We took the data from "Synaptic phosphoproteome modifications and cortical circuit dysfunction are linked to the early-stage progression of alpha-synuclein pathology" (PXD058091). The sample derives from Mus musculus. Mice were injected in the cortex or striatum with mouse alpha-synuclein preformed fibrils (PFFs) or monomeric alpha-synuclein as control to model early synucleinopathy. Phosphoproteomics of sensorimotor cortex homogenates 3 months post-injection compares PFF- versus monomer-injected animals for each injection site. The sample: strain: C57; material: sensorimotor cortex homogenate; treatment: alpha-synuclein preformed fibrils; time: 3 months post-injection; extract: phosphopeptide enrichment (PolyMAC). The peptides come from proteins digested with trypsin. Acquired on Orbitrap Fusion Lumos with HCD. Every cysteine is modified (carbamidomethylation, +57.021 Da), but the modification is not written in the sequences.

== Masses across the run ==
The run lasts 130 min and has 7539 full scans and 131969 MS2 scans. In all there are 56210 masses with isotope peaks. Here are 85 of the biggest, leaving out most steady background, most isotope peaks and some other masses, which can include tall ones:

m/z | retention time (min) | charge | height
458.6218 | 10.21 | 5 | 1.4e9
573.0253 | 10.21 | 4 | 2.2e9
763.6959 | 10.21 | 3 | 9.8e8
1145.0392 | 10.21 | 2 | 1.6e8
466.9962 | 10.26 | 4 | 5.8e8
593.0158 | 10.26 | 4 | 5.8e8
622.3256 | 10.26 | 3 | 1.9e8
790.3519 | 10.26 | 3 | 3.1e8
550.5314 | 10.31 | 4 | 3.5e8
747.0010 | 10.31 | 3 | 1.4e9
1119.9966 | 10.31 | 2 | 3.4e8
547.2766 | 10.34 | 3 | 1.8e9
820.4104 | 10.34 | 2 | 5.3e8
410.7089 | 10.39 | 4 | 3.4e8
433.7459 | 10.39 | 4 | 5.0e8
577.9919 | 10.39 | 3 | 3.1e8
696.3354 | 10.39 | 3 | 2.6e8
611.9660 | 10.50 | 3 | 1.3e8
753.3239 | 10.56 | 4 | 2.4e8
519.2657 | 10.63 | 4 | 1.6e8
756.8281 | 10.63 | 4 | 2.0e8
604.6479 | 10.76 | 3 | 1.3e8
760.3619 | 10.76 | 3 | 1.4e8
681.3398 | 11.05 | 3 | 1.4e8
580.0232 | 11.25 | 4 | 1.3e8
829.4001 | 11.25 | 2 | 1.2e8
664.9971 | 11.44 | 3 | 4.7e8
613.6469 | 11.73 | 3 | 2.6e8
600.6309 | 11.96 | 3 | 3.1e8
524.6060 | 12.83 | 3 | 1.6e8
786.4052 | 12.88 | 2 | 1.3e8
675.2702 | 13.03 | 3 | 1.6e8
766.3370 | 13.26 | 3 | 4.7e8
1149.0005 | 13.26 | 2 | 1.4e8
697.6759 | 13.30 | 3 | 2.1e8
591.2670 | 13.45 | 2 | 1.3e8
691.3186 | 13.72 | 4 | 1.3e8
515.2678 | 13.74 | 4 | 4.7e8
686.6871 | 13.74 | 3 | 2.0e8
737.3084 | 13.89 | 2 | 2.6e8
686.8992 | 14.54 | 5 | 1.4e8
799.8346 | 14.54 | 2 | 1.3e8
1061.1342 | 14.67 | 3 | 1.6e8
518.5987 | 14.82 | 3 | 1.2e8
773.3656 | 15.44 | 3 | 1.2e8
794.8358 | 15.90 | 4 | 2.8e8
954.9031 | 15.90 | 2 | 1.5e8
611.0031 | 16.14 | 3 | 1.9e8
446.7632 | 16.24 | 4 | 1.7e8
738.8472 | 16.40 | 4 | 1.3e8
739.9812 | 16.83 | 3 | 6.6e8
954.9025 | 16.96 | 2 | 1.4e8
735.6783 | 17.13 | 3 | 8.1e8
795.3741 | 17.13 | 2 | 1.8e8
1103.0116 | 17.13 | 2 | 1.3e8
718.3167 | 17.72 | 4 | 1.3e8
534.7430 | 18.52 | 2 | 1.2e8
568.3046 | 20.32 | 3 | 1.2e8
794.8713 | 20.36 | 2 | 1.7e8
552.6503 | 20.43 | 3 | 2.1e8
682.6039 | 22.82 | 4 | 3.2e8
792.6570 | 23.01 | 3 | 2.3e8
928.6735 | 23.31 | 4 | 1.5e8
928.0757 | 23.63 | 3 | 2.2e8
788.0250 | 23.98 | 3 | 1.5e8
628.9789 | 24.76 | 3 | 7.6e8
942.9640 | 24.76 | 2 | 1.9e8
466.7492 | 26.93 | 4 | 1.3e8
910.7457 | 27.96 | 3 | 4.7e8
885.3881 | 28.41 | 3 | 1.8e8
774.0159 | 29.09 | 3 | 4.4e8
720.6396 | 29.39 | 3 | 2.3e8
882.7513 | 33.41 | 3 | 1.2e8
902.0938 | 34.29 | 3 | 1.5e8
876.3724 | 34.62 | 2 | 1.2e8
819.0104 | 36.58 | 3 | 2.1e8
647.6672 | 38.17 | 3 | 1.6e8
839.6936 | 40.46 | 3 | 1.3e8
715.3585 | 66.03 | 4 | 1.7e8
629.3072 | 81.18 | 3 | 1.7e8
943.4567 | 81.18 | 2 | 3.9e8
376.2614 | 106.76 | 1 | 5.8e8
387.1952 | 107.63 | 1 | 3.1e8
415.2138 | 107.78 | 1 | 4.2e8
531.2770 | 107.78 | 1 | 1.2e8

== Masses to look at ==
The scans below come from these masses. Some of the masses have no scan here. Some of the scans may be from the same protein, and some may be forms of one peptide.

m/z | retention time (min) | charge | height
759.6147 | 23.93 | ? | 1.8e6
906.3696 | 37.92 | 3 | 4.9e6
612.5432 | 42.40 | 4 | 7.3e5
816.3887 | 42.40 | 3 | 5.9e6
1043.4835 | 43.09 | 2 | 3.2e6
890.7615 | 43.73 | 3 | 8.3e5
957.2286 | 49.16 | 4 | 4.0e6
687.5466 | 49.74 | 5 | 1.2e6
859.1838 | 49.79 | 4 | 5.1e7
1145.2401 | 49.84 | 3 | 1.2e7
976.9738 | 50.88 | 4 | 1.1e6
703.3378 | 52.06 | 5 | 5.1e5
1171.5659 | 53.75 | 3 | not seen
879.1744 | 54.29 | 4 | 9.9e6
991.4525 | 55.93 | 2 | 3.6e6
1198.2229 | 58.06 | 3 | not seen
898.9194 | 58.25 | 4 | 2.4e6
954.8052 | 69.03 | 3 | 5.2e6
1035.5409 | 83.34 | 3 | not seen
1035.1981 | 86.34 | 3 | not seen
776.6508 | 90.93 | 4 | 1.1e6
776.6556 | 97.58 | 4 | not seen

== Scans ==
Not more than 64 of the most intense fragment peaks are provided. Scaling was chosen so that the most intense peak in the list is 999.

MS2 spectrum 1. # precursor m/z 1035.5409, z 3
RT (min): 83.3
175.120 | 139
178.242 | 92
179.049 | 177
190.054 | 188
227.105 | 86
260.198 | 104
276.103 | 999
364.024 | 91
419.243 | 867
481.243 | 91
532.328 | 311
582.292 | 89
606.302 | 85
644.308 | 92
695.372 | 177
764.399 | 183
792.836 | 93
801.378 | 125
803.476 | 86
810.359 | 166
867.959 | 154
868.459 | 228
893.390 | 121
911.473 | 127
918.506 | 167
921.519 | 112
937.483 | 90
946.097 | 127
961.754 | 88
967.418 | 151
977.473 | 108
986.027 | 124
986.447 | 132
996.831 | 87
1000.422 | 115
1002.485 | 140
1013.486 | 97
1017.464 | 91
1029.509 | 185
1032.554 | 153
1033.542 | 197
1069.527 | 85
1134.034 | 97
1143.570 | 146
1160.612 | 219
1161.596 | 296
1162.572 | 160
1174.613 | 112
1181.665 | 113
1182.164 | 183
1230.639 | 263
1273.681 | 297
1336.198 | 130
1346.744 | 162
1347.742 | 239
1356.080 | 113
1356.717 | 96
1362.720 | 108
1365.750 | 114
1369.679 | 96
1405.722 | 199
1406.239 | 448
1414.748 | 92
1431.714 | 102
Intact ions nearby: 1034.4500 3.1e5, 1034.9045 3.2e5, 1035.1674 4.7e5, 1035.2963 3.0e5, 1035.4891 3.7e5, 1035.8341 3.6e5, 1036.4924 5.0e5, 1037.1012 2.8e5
Leading candidate: LKAEVSSSIYFHKPRES(+79.97)PPLLPLGTPC as its M+1 isotope
Assignment confidence: 45%
Other candidates: LKAEVS(+79.97)SSIYFHKPRESPPLLPLGTPC as its M+1 isotope, 5%; none of these, 50%
From: G-protein coupled receptor 37-like 1 (Gpr37l1, Q99JG2), if the peptide is right
Fragment annotation under the best match: 179.049 y(1), 276.103 y(2), 644.308 y(6), 1029.509 parent-NH3+++, 1181.665 b(21)-H3PO4++, 1182.164 b(21)-H3PO4++ isotope, 1230.639 b(21)++, 1362.720 b(12), 1365.750 b(25)-H3PO4++, 1405.722 b(25)-H2O++, 1406.239 b(25)-NH3++, 1414.748 b(25)++, 1431.714 y(25)++

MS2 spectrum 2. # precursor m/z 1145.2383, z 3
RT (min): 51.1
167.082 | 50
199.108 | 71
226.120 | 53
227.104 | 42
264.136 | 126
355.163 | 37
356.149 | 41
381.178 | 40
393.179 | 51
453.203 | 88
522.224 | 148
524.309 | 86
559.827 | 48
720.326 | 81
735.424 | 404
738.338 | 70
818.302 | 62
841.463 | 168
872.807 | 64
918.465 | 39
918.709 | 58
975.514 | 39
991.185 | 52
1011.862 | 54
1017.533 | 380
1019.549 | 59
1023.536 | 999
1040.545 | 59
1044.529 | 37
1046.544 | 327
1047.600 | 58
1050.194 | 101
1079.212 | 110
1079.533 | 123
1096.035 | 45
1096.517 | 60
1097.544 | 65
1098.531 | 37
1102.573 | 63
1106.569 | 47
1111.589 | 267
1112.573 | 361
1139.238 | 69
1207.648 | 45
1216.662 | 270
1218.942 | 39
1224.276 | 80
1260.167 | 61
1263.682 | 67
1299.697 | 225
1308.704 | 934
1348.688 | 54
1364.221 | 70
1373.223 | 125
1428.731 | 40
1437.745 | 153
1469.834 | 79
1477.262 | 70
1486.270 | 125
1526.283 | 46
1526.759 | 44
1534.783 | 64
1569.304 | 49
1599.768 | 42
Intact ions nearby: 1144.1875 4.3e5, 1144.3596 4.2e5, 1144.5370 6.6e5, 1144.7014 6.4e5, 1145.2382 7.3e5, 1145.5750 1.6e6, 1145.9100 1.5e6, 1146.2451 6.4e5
Leading candidate: TPSPPEEPSPLPS(+79.97)PTASPN(+0.98)HTLAPASPAPVRPR
Assignment confidence: 90%
From: Amphiphysin (Amph, Q7TQF7)
Fragment annotation: 199.108 b(2), 356.149 int PEE, 453.203 int PPEE, 524.309 y(10)++, 559.827 y(11)++, 720.326 b(7)-H2O, 735.424 y(14)++, 738.338 b(7), 841.463 y(16)++, 1019.549 y(20)++, 1047.600 y(10), 1050.194 y(30)+++, 1112.573 parent-H3PO4+++, 1139.238 parent-H2O+++, 1207.648 y(24)-H3PO4++, 1299.697 y(26)-H3PO4++, 1348.688 y(26)++, 1364.221 y(27)-H3PO4++, 1428.731 y(28)-H3PO4++, 1469.834 y(14), 1477.262 y(29)-H3PO4++, 1569.304 y(31)-H3PO4++

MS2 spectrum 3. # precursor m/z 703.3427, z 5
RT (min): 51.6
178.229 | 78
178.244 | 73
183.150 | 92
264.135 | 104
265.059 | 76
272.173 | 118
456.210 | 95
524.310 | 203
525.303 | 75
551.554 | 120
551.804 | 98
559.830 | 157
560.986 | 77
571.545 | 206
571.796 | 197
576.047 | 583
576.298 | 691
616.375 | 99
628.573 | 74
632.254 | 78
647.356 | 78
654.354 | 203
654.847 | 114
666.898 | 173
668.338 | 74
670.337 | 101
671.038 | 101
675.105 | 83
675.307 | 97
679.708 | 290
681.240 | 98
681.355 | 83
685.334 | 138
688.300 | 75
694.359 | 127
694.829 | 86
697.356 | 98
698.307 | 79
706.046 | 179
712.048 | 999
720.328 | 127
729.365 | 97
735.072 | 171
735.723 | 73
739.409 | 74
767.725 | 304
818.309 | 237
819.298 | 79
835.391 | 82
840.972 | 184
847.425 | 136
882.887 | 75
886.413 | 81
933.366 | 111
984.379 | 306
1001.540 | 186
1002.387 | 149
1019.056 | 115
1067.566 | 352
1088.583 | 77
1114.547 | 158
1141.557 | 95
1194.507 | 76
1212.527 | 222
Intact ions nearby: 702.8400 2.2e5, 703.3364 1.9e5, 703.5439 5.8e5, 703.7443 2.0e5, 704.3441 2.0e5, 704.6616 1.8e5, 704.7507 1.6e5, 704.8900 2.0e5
Leading candidate: TPS(+79.97)PPEEPSPLPS(+79.97)PTASPNHTLAPASPAPVRPR
Assignment confidence: 35%
Other candidates: T(+79.97)PSPPEEPSPLPS(+79.97)PTASPNHTLAPASPAPVRPR, 25%; TPSPPEEPS(+79.97)PLPS(+79.97)PTASPNHTLAPASPAPVRPR, 5%; TPS(+79.97)PPEEPS(+79.97)PLPSPTASPNHTLAPASPAPVRPR, 5%; none of these, 30%
From: Amphiphysin (Amph, Q7TQF7), if the peptide is right
Fragment annotation under the best match: 272.173 y(2), 524.310 y(10)++, 559.830 y(11)++, 560.986 y(16)+++, 616.375 y(12)++, 647.356 y(19)+++, 666.898 y(13)++, 679.708 y(20)+++, 720.328 b(7)-H3PO4, 767.725 y(22)+++, 818.309 b(7), 840.972 y(16)++, 984.379 b(9)-H2O, 1002.387 b(9), 1019.056 y(20)++, 1114.547 b(11)-H3PO4, 1194.507 b(11)-H2O, 1212.527 b(11)

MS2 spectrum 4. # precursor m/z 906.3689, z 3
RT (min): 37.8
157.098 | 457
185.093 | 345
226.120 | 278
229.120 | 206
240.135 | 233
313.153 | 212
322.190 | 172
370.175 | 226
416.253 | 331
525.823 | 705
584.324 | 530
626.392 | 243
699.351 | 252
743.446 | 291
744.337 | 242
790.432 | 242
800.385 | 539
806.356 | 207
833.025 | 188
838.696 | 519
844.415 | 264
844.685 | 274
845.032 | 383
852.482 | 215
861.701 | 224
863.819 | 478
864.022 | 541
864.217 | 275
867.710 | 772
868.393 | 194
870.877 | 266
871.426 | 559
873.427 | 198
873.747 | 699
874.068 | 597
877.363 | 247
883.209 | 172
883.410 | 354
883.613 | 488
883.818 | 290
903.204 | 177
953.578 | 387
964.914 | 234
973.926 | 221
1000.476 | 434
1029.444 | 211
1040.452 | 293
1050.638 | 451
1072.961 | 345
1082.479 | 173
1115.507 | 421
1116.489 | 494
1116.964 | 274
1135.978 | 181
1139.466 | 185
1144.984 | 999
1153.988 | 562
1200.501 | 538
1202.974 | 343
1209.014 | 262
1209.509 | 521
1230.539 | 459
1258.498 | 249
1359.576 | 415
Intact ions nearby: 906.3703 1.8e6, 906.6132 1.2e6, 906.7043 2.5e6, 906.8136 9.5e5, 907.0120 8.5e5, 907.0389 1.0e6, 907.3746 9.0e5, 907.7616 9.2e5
Leading candidate: SPQGSSES(+79.97)TSSDKEDDEATDYVFR
Assignment confidence: 35%
Other candidates: SPQGSSESTS(+79.97)SDKEDDEATDYVFR, 25%; SPQGSSESTSS(+79.97)DKEDDEATDYVFR, 20%; SPQGSSEST(+79.97)SSDKEDDEATDYVFR, 15%
From: Small G protein signaling modulator 1 (Sgsm1, Q8BPQ7)
Fragment annotation under the best match: 157.098 a(2), 185.093 b(2), 313.153 b(3), 322.190 y(2), 370.175 b(4), 584.324 y(4), 699.351 y(5), 744.337 y(12)++, 800.385 y(6), 871.426 y(7), 877.363 y(23)+++, 973.926 y(17)-H3PO4++, 1000.476 y(8), 1115.507 y(9), 1153.988 y(21)-H3PO4++, 1202.974 y(21)++, 1230.539 y(10), 1258.498 y(22)-NH3++, 1359.576 y(11)

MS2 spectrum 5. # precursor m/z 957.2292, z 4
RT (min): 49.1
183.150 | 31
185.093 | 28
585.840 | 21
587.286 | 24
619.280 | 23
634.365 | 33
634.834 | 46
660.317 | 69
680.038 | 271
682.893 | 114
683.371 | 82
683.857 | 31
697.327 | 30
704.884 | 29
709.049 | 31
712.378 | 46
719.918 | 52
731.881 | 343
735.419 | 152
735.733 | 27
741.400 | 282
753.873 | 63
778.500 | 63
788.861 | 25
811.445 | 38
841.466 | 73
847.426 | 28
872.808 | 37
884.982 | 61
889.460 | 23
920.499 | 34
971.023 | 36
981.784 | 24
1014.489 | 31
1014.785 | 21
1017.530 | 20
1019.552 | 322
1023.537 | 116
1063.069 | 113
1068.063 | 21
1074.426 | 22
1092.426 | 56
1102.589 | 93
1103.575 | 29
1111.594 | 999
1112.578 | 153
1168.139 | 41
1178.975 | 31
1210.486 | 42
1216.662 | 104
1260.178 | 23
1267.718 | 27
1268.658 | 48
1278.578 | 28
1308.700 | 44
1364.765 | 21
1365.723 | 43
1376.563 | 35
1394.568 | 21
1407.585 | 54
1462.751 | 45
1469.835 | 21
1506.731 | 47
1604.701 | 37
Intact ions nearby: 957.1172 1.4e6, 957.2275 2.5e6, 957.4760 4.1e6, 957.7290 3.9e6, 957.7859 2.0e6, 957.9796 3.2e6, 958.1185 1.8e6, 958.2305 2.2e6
Relative to scan 2, the neutral mass is about 392.19 Da heavier. The peaks in common include that scan's y(14), y(14)++, y(16)++ and y(20)++.
Leading candidate: IAKT(+79.97)PSPPEEPS(+79.97)PLPSPTASPN(+0.98)HTLAPASPAPVRPR
Assignment confidence: 60%
Other candidates: none of these, 40%
From: Amphiphysin (Amph, Q7TQF7), if the peptide is right
Fragment annotation: 185.093 int PS, 660.317 b(6)-H2O, 680.038 y(20)+++, 697.327 b(13)-H3PO4++, 709.049 y(21)+++, 735.419 y(14)++, 741.400 y(22)+++, 753.873 b(14)-H3PO4++, 811.445 y(24)+++, 841.466 y(16)++, 884.982 y(17)++, 920.499 y(18)++, 971.023 y(19)++, 1019.552 y(20)++, 1063.069 y(21)++, 1102.589 y(22)-H2O++, 1111.594 y(22)++, 1168.139 y(23)++, 1216.662 y(24)++, 1376.563 b(12)-H2O, 1394.568 b(12), 1469.835 y(14), 1506.731 b(14)-H3PO4, 1604.701 b(14)

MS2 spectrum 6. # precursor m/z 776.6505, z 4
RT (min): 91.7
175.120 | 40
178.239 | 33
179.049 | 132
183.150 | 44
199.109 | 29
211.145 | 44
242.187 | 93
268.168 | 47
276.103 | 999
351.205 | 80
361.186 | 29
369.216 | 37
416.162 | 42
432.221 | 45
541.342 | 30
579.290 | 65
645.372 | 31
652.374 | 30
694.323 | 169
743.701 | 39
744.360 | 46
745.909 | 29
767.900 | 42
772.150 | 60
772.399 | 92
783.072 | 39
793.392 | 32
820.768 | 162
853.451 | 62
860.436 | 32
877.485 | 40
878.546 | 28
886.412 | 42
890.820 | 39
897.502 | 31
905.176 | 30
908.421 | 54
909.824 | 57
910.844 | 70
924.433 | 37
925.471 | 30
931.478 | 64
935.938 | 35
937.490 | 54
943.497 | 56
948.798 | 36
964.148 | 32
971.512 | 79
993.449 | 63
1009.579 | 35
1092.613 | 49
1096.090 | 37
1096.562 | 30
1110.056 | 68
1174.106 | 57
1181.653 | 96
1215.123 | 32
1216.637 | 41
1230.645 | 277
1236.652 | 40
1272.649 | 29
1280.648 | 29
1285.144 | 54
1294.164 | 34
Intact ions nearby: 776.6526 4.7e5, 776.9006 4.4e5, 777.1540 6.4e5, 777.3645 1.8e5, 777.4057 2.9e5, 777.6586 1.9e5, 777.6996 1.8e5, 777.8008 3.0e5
Leading candidate: LKAEVSSSIYFHKPRES(+79.97)PPLLPLGTPC
Assignment confidence: 65%
Other candidates: LKAEVS(+79.97)SSIYFHKPRESPPLLPLGTPC, 10%; LKAEVSSS(+79.97)IYFHKPRESPPLLPLGTPC, 5%; LKAEVSS(+79.97)SIYFHKPRESPPLLPLGTPC, 5%
From: G-protein coupled receptor 37-like 1 (Gpr37l1, Q99JG2)
Fragment annotation under the best match: 179.049 y(1), 183.150 int PL-CO, 199.109 int TP, 211.145 int PL, 242.187 b(2), 268.168 int PLG, 276.103 y(2), 369.216 int PLGT, 416.162 y(4)-H2O, 541.342 b(5), 745.909 b(13)++, 772.150 parent-H2O++++, 772.399 parent-NH3++++, 783.072 b(20)+++, 820.768 b(21)+++, 890.820 b(23)+++, 897.502 b(9)-H2O, 909.824 b(24)+++, 943.497 b(25)+++, 971.512 b(17)-H3PO4++, 1174.106 b(20)++, 1181.653 b(21)-H3PO4++, 1230.645 b(21)++

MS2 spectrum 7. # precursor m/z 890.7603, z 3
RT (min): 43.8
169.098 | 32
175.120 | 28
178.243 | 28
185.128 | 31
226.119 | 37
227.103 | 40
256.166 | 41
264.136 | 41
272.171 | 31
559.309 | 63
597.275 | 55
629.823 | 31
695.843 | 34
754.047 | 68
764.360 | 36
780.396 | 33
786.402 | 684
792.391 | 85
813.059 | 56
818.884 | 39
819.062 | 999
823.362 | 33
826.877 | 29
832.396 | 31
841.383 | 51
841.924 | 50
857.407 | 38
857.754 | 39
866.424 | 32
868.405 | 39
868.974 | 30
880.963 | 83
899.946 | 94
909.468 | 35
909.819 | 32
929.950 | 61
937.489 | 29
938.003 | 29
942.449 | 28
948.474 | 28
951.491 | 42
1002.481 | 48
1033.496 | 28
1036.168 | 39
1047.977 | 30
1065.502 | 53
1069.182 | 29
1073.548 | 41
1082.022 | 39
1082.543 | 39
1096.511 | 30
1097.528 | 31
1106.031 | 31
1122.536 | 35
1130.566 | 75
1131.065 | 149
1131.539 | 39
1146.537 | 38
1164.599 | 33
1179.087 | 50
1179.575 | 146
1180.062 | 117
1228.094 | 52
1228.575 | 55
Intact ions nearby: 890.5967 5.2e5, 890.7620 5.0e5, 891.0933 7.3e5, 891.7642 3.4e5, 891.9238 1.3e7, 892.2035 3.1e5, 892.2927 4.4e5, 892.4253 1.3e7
Leading candidate: VDPPCELPELEKPERGPS(+79.97)PESVK as its M+1 isotope
Assignment confidence: 85%
Other candidates: none of these, 15%
From: Chromosome alignment-maintaining phosphoprotein 1 (Champ1, Q8K327)
Fragment annotation: 559.309 y(5), 695.843 y(12)++, 819.062 y(21)+++, 823.362 y(7), 857.407 y(22)+++, 857.754 parent-H3PO4+++, 880.963 y(16)-H3PO4++, 929.950 y(16)++, 937.489 y(17)-H3PO4++, 1082.022 y(19)-H3PO4++, 1122.536 y(19)-NH3++, 1130.566 y(20)-H3PO4++, 1131.065 y(20)-H3PO4++ isotope, 1164.599 y(11)-H3PO4, 1179.087 y(21)-H3PO4++, 1179.575 y(20)++, 1228.094 y(21)++

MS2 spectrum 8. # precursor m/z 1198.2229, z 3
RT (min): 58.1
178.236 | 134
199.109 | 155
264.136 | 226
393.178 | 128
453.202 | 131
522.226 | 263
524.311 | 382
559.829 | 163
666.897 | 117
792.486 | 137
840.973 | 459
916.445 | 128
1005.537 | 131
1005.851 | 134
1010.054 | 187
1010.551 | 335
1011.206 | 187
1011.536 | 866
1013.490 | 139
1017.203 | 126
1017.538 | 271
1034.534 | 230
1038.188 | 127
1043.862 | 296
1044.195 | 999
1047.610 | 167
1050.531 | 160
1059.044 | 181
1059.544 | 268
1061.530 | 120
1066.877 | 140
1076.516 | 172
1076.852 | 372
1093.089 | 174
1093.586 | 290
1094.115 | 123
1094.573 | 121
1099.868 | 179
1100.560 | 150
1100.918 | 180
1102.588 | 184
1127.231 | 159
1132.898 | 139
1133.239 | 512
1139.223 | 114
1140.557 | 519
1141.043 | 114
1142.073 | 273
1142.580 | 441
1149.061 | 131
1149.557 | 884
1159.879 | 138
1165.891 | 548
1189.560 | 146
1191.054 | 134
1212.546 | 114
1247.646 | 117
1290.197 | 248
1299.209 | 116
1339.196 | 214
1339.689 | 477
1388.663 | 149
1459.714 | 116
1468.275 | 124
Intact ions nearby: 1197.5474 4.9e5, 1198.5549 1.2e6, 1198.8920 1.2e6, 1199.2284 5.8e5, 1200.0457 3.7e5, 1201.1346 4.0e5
Relative to scan 2, the neutral mass is about 158.95 Da heavier. Shared peaks include scan 2's b(2), y(10), y(10)++ and y(11)++.
Leading candidate: TPS(+79.97)PPEEPSPLPS(+79.97)PTAS(+79.97)PNHTLAPASPAPVRPR
Assignment confidence: 60%
Other candidates: TPS(+79.97)PPEEPSPLPS(+79.97)PT(+79.97)ASPNHTLAPASPAPVRPR, 5%; T(+79.97)PSPPEEPSPLPS(+79.97)PTAS(+79.97)PNHTLAPASPAPVRPR, 5%; none of these, 30%
From: Amphiphysin (Amph, Q7TQF7), if the peptide is right
Fragment annotation under the best match: 199.109 b(2), 524.311 y(10)++, 559.829 y(11)++, 666.897 y(13)++, 792.486 y(7), 840.973 y(16)++, 1010.054 y(20)-H3PO4++, 1010.551 y(20)-H3PO4++ isotope, 1047.610 y(10), 1050.531 y(20)-NH3++, 1059.044 y(20)++, 1059.544 y(20)++ isotope, 1076.516 y(30)+++, 1076.852 y(30)+++ isotope, 1142.073 y(22)-H3PO4++, 1142.580 y(22)-H3PO4++ isotope, 1191.054 y(22)++, 1339.196 y(26)-H3PO4++, 1339.689 y(26)-H3PO4++ isotope

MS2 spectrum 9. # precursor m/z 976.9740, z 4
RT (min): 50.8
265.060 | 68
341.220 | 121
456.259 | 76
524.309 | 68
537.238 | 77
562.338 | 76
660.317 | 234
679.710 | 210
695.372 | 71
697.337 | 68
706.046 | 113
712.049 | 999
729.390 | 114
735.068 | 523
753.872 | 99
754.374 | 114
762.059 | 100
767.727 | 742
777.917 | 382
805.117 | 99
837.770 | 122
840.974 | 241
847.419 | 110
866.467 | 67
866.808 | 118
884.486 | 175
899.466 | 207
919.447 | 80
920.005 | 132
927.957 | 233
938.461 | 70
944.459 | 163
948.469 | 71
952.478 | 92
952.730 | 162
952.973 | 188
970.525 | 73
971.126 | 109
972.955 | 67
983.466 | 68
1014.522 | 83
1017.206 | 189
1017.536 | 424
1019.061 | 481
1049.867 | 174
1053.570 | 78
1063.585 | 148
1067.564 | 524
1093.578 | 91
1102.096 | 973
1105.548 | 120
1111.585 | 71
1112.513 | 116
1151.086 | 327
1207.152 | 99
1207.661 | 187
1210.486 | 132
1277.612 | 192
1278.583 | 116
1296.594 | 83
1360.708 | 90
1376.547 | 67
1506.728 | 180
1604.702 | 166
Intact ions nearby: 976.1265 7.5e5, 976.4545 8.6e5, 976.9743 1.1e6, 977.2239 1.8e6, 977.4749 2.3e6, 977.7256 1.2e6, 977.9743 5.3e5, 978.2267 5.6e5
Leading candidate: IAKT(+79.97)PS(+79.97)PPEEPSPLPS(+79.97)PTASPNHTLAPASPAPVRPR
Assignment confidence: 80%
Other candidates: none of these, 20%
From: Amphiphysin (Amph, Q7TQF7), if the peptide is right
Fragment annotation: 265.060 int PS(+79.97), 524.309 y(10)++, 660.317 b(6)-H3PO4, 679.710 y(20)+++, 697.337 b(13)-H3PO4++, 753.872 b(14)-H3PO4++, 754.374 b(14)-H3PO4++ isotope, 767.727 y(22)+++, 837.770 y(24)+++, 840.974 y(16)++, 884.486 y(17)++, 920.005 y(18)++, 952.478 parent-H3PO4++++, 952.730 parent-H3PO4++++ isotope, 952.973 parent-H3PO4++++ 2nd isotope, 970.525 y(19)++, 983.466 b(9)-H3PO4, 1019.061 y(20)++, 1049.867 y(30)+++, 1053.570 y(21)-H3PO4++, 1102.096 y(22)-H3PO4++, 1112.513 b(10)-H3PO4, 1151.086 y(22)++, 1207.152 y(24)-H3PO4++, 1207.661 y(24)-H3PO4++ isotope, 1210.486 b(10), 1296.594 b(12)-H3PO4, 1376.547 b(12)-H2O, 1506.728 b(14)-H3PO4, 1604.702 b(14)

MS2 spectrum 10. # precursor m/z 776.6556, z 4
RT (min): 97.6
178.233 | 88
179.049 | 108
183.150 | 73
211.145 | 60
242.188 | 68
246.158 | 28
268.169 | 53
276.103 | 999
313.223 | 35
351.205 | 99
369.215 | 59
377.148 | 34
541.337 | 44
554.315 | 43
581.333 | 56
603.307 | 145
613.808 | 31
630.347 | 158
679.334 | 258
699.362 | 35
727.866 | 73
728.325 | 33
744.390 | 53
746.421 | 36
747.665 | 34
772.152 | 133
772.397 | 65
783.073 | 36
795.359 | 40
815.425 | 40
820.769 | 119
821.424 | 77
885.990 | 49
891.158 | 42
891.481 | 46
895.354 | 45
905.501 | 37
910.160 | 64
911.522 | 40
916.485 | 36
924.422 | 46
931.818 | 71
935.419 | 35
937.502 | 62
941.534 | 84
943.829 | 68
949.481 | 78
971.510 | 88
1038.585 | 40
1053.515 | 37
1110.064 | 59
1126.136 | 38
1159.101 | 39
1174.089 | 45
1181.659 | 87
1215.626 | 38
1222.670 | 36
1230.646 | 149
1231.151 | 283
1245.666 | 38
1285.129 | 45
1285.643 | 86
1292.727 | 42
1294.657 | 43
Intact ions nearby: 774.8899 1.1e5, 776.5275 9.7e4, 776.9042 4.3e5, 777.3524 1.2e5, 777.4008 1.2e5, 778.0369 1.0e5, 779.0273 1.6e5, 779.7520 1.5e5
Leading candidate: LKAEVSSSIYFHKPRES(+79.97)PPLLPLGTPC
Assignment confidence: 55%
Other candidates: LKAEVSS(+79.97)SIYFHKPRESPPLLPLGTPC, 10%; LKAEVS(+79.97)SSIYFHKPRESPPLLPLGTPC, 10%; LKAEVSSS(+79.97)IYFHKPRESPPLLPLGTPC, 10%; none of these, 15%
From: G-protein coupled receptor 37-like 1 (Gpr37l1, Q99JG2)
Fragment annotation under the best match: 179.049 y(1), 242.188 b(2), 268.169 int PLG, 276.103 y(2), 313.223 b(3), 369.215 int PLGT, 377.148 y(3), 541.337 b(5), 772.152 parent-H2O++++, 772.397 parent-NH3++++, 783.073 b(20)+++, 820.769 b(21)+++, 971.510 b(17)-H3PO4++, 1174.089 b(20)++, 1181.659 b(21)-H3PO4++, 1230.646 b(21)++, 1231.151 b(21)++ isotope

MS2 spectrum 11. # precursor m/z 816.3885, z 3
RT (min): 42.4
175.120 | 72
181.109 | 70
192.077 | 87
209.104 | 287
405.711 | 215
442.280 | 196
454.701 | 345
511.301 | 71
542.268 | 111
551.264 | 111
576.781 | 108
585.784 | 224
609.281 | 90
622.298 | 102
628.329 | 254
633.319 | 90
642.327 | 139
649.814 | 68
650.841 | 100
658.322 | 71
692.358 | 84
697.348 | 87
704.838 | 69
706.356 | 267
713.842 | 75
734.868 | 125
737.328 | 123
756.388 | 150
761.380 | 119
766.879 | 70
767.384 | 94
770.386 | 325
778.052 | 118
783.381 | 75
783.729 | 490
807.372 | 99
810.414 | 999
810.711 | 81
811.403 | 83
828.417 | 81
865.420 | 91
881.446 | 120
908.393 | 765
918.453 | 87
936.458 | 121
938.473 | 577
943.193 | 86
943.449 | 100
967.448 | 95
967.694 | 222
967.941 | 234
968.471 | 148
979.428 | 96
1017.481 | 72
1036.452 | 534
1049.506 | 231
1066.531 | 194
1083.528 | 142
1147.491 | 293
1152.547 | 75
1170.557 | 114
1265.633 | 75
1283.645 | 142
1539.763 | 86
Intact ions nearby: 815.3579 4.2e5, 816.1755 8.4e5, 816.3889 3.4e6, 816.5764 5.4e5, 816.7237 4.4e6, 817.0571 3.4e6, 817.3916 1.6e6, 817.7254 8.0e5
Leading candidate: LGDQHADKAFSIQGAPSDS(+79.97)GPLR
Assignment confidence: 99%
From: Amphiphysin (Amph, Q7TQF7)
Fragment annotation: 175.120 y(1), 181.109 int HA-CO, 209.104 int HA, 405.711 y(8)-H3PO4++, 442.280 y(4), 454.701 y(8)++, 511.301 y(5)-H3PO4, 542.268 b(10)++, 551.264 b(5), 576.781 b(11)-H2O++, 585.784 b(11)++, 609.281 y(5), 622.298 b(6), 633.319 b(12)-H2O++, 642.327 b(12)++, 697.348 b(13)-H2O++, 706.356 b(13)++, 734.868 b(14)++, 737.328 b(7), 761.380 b(15)-H2O++, 770.386 b(15)++, 783.729 parent-H3PO4+++, 810.414 y(8)-H3PO4, 810.711 parent-NH3+++, 865.420 b(8), 881.446 y(9)-H3PO4, 908.393 y(8), 918.453 b(9)-H2O, 936.458 b(9), 938.473 y(10)-H3PO4, 979.428 y(9), 1017.481 y(19)++, 1036.452 y(10), 1066.531 y(11)-H3PO4, 1083.528 b(10), 1147.491 y(11)-NH3, 1152.547 b(11)-H2O, 1170.557 b(11), 1265.633 b(12)-H2O, 1283.645 b(12), 1539.763 b(15)

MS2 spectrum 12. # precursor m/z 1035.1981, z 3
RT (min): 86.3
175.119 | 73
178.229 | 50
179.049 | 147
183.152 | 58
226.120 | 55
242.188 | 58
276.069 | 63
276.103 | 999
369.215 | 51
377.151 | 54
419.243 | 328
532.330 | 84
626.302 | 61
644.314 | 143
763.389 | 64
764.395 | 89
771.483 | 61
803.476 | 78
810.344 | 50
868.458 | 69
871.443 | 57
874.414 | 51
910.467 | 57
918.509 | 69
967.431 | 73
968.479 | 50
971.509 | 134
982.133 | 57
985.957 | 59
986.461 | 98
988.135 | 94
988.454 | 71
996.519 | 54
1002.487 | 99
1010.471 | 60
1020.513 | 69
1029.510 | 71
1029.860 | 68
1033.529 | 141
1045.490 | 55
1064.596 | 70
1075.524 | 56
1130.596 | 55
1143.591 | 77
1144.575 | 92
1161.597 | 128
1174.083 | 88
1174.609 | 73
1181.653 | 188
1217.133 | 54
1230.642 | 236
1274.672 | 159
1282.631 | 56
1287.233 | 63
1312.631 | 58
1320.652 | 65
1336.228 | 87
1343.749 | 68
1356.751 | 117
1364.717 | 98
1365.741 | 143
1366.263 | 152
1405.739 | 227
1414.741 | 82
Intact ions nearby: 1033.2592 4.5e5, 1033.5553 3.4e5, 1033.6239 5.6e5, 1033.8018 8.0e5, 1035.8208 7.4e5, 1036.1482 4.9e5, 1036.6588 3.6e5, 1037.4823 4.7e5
Leading candidate: LKAEVSSSIYFHKPRES(+79.97)PPLLPLGTPC
Assignment confidence: 80%
Other candidates: none of these, 20%
From: G-protein coupled receptor 37-like 1 (Gpr37l1, Q99JG2), if the peptide is right
Fragment annotation: 179.049 y(1), 242.188 b(2), 276.103 y(2), 369.215 int PLGT, 377.151 y(3), 626.302 y(6)-H2O, 644.314 y(6), 871.443 y(15)++, 971.509 b(17)-H3PO4++, 1020.513 b(17)++, 1029.510 parent-NH3+++, 1064.596 y(10), 1174.083 b(20)++, 1181.653 b(21)-H3PO4++, 1230.642 b(21)++, 1365.741 b(25)-H3PO4++, 1405.739 b(25)-H2O++, 1414.741 b(25)++

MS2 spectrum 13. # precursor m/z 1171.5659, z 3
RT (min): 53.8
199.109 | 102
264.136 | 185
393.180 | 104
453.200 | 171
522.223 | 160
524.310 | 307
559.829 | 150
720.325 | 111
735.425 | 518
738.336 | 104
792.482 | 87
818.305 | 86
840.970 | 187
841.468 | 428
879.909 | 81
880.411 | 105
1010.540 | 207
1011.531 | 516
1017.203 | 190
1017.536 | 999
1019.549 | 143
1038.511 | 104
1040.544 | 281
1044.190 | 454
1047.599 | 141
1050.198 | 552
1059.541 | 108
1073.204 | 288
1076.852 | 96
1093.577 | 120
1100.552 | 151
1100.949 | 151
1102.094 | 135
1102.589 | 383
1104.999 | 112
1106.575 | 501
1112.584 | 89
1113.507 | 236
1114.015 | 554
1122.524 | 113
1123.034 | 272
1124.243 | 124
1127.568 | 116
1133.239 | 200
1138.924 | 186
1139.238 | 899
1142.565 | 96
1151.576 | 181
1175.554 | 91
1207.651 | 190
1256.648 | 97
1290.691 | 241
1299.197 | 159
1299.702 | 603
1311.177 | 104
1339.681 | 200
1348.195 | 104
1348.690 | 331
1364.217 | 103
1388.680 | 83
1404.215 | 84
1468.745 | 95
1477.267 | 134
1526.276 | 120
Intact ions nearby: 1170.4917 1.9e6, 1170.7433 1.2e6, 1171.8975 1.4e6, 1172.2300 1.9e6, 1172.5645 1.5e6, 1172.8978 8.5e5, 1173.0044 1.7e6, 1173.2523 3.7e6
Leading candidate: TPS(+79.97)PPEEPSPLPS(+79.97)PTASPNHTLAPASPAPVRPR
Assignment confidence: 35%
Other candidates: TPS(+79.97)PPEEPSPLPSPTAS(+79.97)PNHTLAPASPAPVRPR, 30%; TPS(+79.97)PPEEPSPLPSPT(+79.97)ASPNHTLAPASPAPVRPR, 5%; none of these, 30%
From: Amphiphysin (Amph, Q7TQF7), if the peptide is right
Fragment annotation under the best match: 199.109 b(2), 524.310 y(10)++, 559.829 y(11)++, 720.325 b(7)-H3PO4, 735.425 y(14)++, 792.482 y(7), 818.305 b(7), 840.970 y(16)++, 1010.540 y(20)-NH3++, 1047.599 y(10), 1102.094 y(22)-H3PO4++, 1142.565 y(22)-NH3++, 1299.197 y(26)-H3PO4++, 1339.681 y(26)-NH3++, 1348.195 y(26)++, 1404.215 y(27)-NH3++

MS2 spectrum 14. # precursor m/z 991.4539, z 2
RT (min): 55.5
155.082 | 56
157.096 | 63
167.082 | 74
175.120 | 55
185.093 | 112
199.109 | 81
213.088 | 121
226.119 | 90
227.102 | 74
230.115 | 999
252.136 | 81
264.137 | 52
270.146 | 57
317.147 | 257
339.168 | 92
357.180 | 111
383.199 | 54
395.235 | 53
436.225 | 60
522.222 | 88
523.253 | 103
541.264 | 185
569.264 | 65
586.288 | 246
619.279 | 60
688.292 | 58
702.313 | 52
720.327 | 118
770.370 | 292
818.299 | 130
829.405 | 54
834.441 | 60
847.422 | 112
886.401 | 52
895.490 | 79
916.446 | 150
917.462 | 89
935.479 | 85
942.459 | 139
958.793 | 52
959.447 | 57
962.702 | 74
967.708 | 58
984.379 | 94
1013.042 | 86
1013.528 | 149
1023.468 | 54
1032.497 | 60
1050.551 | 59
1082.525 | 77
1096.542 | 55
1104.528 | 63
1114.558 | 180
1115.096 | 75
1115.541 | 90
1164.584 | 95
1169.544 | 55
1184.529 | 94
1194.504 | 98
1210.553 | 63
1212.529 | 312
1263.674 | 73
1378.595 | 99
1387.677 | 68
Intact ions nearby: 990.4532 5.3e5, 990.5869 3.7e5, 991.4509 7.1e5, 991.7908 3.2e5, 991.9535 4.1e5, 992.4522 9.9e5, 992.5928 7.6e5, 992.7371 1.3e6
Leading candidate: TPS(+79.97)PPEEPSPLPSPTASPN
Assignment confidence: 75%
Other candidates: T(+79.97)PSPPEEPSPLPSPTASPN, 10%; TPSPPEEPS(+79.97)PLPSPTASPN, 5%
From: Amphiphysin (Amph, Q7TQF7)
Fragment annotation under the best match: 157.096 int PS-CO, 167.082 int PS-H2O, 185.093 int PS, 199.109 b(2), 213.088 y(2)-NH3, 227.102 int PE, 230.115 y(2), 252.136 int PTA-H2O, 270.146 int PTA, 317.147 y(3), 357.180 int SPTA, 541.264 int PSPTAS, 569.264 y(6)-NH3, 586.288 y(6), 720.327 b(7)-H3PO4, 770.370 y(8), 818.299 b(7), 942.459 parent-H3PO4++, 984.379 b(9)-H2O, 1114.558 b(11)-H3PO4, 1164.584 y(12), 1184.529 a(11), 1194.504 b(11)-H2O, 1212.529 b(11), 1378.595 b(13)-H2O

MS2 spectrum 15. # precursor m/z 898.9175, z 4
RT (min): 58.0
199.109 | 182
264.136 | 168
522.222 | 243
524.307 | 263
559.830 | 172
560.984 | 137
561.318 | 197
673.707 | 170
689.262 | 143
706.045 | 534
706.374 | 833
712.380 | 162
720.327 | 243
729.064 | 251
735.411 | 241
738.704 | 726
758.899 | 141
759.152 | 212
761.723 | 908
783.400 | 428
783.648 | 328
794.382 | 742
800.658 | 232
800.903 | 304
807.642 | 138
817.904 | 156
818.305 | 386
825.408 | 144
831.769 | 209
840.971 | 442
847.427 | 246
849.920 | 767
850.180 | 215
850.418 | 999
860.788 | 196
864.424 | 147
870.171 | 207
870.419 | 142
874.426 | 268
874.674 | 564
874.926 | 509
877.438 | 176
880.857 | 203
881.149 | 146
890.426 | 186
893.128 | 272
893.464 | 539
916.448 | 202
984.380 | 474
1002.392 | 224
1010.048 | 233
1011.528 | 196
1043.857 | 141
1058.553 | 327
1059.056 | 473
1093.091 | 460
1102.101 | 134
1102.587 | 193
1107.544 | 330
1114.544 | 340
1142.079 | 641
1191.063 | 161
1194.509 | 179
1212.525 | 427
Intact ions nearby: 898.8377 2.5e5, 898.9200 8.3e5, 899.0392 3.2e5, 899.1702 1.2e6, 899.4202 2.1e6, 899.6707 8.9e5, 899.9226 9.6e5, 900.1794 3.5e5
Relative to scan 2, this peptide measures about 158.95 Da heavier. Shared peaks include that scan's b(2), y(10)++, y(11)++ and y(14)++.
Leading candidate: TPS(+79.97)PPEEPSPLPS(+79.97)PTAS(+79.97)PNHTLAPASPAPVRPR
Assignment confidence: 65%
Other candidates: TPS(+79.97)PPEEPSPLPS(+79.97)PT(+79.97)ASPNHTLAPASPAPVRPR, 5%; none of these, 30%
From: Amphiphysin (Amph, Q7TQF7), if the peptide is right
Fragment annotation under the best match: 199.109 b(2), 524.307 y(10)++, 559.830 y(11)++, 560.984 y(16)+++, 561.318 y(16)+++ isotope, 689.262 b(6), 706.374 y(20)+++, 720.327 b(7)-H3PO4, 735.411 y(14)++, 794.382 y(22)+++, 807.642 y(30)++++, 818.305 b(7), 840.971 y(16)++, 864.424 y(24)+++, 874.426 parent-H3PO4++++, 874.674 parent-H3PO4++++ isotope, 874.926 parent-H3PO4++++ 2nd isotope, 984.380 b(9)-H2O, 1002.392 b(9), 1010.048 y(20)-H3PO4++, 1059.056 y(20)++, 1114.544 b(11)-H3PO4, 1142.079 y(22)-H3PO4++, 1191.063 y(22)++, 1194.509 b(11)-H2O, 1212.525 b(11)

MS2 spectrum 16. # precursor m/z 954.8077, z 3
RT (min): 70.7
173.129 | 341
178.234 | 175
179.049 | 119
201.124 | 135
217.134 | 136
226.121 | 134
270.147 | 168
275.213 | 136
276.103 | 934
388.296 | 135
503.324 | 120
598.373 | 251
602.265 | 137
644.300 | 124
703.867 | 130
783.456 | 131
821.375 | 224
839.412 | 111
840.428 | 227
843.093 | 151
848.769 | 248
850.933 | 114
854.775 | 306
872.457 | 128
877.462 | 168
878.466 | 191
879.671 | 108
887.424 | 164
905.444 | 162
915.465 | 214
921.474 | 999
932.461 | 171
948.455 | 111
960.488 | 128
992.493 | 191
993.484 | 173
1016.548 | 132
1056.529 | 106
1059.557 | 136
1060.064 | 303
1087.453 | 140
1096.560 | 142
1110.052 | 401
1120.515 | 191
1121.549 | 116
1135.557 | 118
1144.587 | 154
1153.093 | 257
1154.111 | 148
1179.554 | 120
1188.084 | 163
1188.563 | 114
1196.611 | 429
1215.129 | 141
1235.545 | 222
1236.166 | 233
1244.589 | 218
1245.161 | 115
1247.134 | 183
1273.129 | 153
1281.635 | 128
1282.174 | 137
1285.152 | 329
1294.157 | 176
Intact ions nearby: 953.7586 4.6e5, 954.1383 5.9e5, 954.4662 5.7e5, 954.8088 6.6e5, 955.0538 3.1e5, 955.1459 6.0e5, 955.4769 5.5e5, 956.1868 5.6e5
Leading candidate: AEVSSSIYFHKPRES(+79.97)PPLLPLGTPC
Assignment confidence: 70%
Other candidates: AEVS(+79.97)SSIYFHKPRESPPLLPLGTPC, 10%; AEVSS(+79.97)SIYFHKPRESPPLLPLGTPC, 5%; none of these, 15%
From: G-protein coupled receptor 37-like 1 (Gpr37l1, Q99JG2)
Fragment annotation under the best match: 179.049 y(1), 276.103 y(2), 850.933 b(15)-H3PO4++, 1110.052 b(19)++, 1215.129 b(21)++, 1245.161 b(23)-H3PO4++, 1273.129 y(22)-H2O++, 1285.152 b(23)-H2O++, 1294.157 b(23)++

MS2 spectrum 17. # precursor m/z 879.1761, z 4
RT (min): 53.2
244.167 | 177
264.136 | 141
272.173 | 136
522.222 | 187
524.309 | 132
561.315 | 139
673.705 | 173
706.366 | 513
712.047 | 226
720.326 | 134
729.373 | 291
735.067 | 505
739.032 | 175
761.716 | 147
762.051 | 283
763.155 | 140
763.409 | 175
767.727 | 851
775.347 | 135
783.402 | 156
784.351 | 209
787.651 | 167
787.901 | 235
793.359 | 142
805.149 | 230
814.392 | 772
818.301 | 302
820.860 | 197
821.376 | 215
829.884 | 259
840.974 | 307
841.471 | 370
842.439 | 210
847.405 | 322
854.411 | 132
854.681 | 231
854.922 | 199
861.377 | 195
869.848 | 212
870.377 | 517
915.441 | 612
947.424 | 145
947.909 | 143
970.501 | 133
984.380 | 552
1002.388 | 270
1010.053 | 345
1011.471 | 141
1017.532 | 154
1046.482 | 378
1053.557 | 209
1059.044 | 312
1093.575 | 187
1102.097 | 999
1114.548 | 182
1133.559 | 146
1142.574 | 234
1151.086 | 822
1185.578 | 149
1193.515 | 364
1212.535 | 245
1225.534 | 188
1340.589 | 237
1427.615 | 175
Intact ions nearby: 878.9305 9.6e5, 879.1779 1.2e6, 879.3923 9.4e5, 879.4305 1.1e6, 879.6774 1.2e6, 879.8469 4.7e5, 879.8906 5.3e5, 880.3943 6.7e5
Leading candidate: TPS(+79.97)PPEEPSPLPSPTAS(+79.97)PNHTLAPASPAPVRPR as its M+1 isotope
Assignment confidence: 55%
Other candidates: T(+79.97)PSPPEEPSPLPSPTAS(+79.97)PNHTLAPASPAPVRPR as its M+1 isotope, 25%; TPS(+79.97)PPEEPSPLPSPT(+79.97)ASPNHTLAPASPAPVRPR as its M+1 isotope, 5%; none of these, 15%
From: Amphiphysin (Amph, Q7TQF7)
Fragment annotation under the best match: 272.173 y(2), 524.309 y(10)++, 706.366 y(20)+++, 720.326 b(7)-H3PO4, 767.727 y(22)+++, 787.651 y(30)++++, 787.901 y(30)++++ isotope, 818.301 b(7), 840.974 y(16)++, 841.471 y(16)++ isotope, 984.380 b(9)-H2O, 1002.388 b(9), 1010.053 y(20)-H3PO4++, 1059.044 y(20)++, 1102.097 y(22)-H3PO4++, 1114.548 b(11)-H3PO4, 1142.574 y(22)-NH3++, 1151.086 y(22)++, 1212.535 b(11)

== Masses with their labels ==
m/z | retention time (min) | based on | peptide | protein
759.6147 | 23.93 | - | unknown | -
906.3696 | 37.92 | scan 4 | SPQGSSES(+79.97)TSSDKEDDEATDYVFR (site uncertain) | Sgsm1
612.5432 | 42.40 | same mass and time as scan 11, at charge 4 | LGDQHADKAFSIQGAPSDS(+79.97)GPLR | Amph
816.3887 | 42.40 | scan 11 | LGDQHADKAFSIQGAPSDS(+79.97)GPLR | Amph
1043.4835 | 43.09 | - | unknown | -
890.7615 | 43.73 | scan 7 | VDPPCELPELEKPERGPS(+79.97)PESVK as its M+1 isotope | Champ1
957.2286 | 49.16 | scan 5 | IAKT(+79.97)PSPPEEPS(+79.97)PLPSPTASPN(+0.98)HTLAPASPAPVRPR (uncertain) | Amph, if the peptide is right
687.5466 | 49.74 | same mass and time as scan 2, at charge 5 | TPSPPEEPSPLPS(+79.97)PTASPN(+0.98)HTLAPASPAPVRPR | Amph
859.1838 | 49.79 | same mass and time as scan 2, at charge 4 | TPSPPEEPSPLPS(+79.97)PTASPN(+0.98)HTLAPASPAPVRPR | Amph
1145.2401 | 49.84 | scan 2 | TPSPPEEPSPLPS(+79.97)PTASPN(+0.98)HTLAPASPAPVRPR | Amph
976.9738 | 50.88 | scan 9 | IAKT(+79.97)PS(+79.97)PPEEPSPLPS(+79.97)PTASPNHTLAPASPAPVRPR (uncertain) | Amph, if the peptide is right
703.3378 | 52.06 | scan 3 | TPS(+79.97)PPEEPSPLPS(+79.97)PTASPNHTLAPASPAPVRPR (only a guess) | Amph, if the peptide is right
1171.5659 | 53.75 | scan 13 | TPS(+79.97)PPEEPSPLPS(+79.97)PTASPNHTLAPASPAPVRPR (only a guess) | Amph, if the peptide is right
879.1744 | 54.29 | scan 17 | TPS(+79.97)PPEEPSPLPSPTAS(+79.97)PNHTLAPASPAPVRPR as its M+1 isotope (site uncertain) | Amph
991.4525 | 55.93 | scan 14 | TPS(+79.97)PPEEPSPLPSPTASPN (site uncertain) | Amph
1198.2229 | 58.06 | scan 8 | TPS(+79.97)PPEEPSPLPS(+79.97)PTAS(+79.97)PNHTLAPASPAPVRPR (uncertain) | Amph, if the peptide is right
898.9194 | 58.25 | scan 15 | TPS(+79.97)PPEEPSPLPS(+79.97)PTAS(+79.97)PNHTLAPASPAPVRPR (uncertain) | Amph, if the peptide is right
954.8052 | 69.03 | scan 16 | AEVSSSIYFHKPRES(+79.97)PPLLPLGTPC (site uncertain) | Gpr37l1
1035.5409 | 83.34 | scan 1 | LKAEVSSSIYFHKPRES(+79.97)PPLLPLGTPC as its M+1 isotope (only a guess) | Gpr37l1, if the peptide is right
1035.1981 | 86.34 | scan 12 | LKAEVSSSIYFHKPRES(+79.97)PPLLPLGTPC (uncertain) | Gpr37l1, if the peptide is right
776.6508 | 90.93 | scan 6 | LKAEVSSSIYFHKPRES(+79.97)PPLLPLGTPC (site uncertain) | Gpr37l1
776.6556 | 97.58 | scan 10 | LKAEVSSSIYFHKPRES(+79.97)PPLLPLGTPC (site uncertain) | Gpr37l1

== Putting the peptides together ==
- Scans 2, 11, 14 and 17: 3 peptides of Amphiphysin (Amph, Q7TQF7). These scans cover residues 234-256 and 260-292 of its 686 residues. Scans 3, 5, 8, 9, 13 and 15 may belong here too.
- Scans 6, 10 and 16: 2 peptides of G-protein coupled receptor 37-like 1 (Gpr37l1, Q99JG2). These scans cover residues 455-481 of its 481 residues. Scans 1 and 12 may belong here too.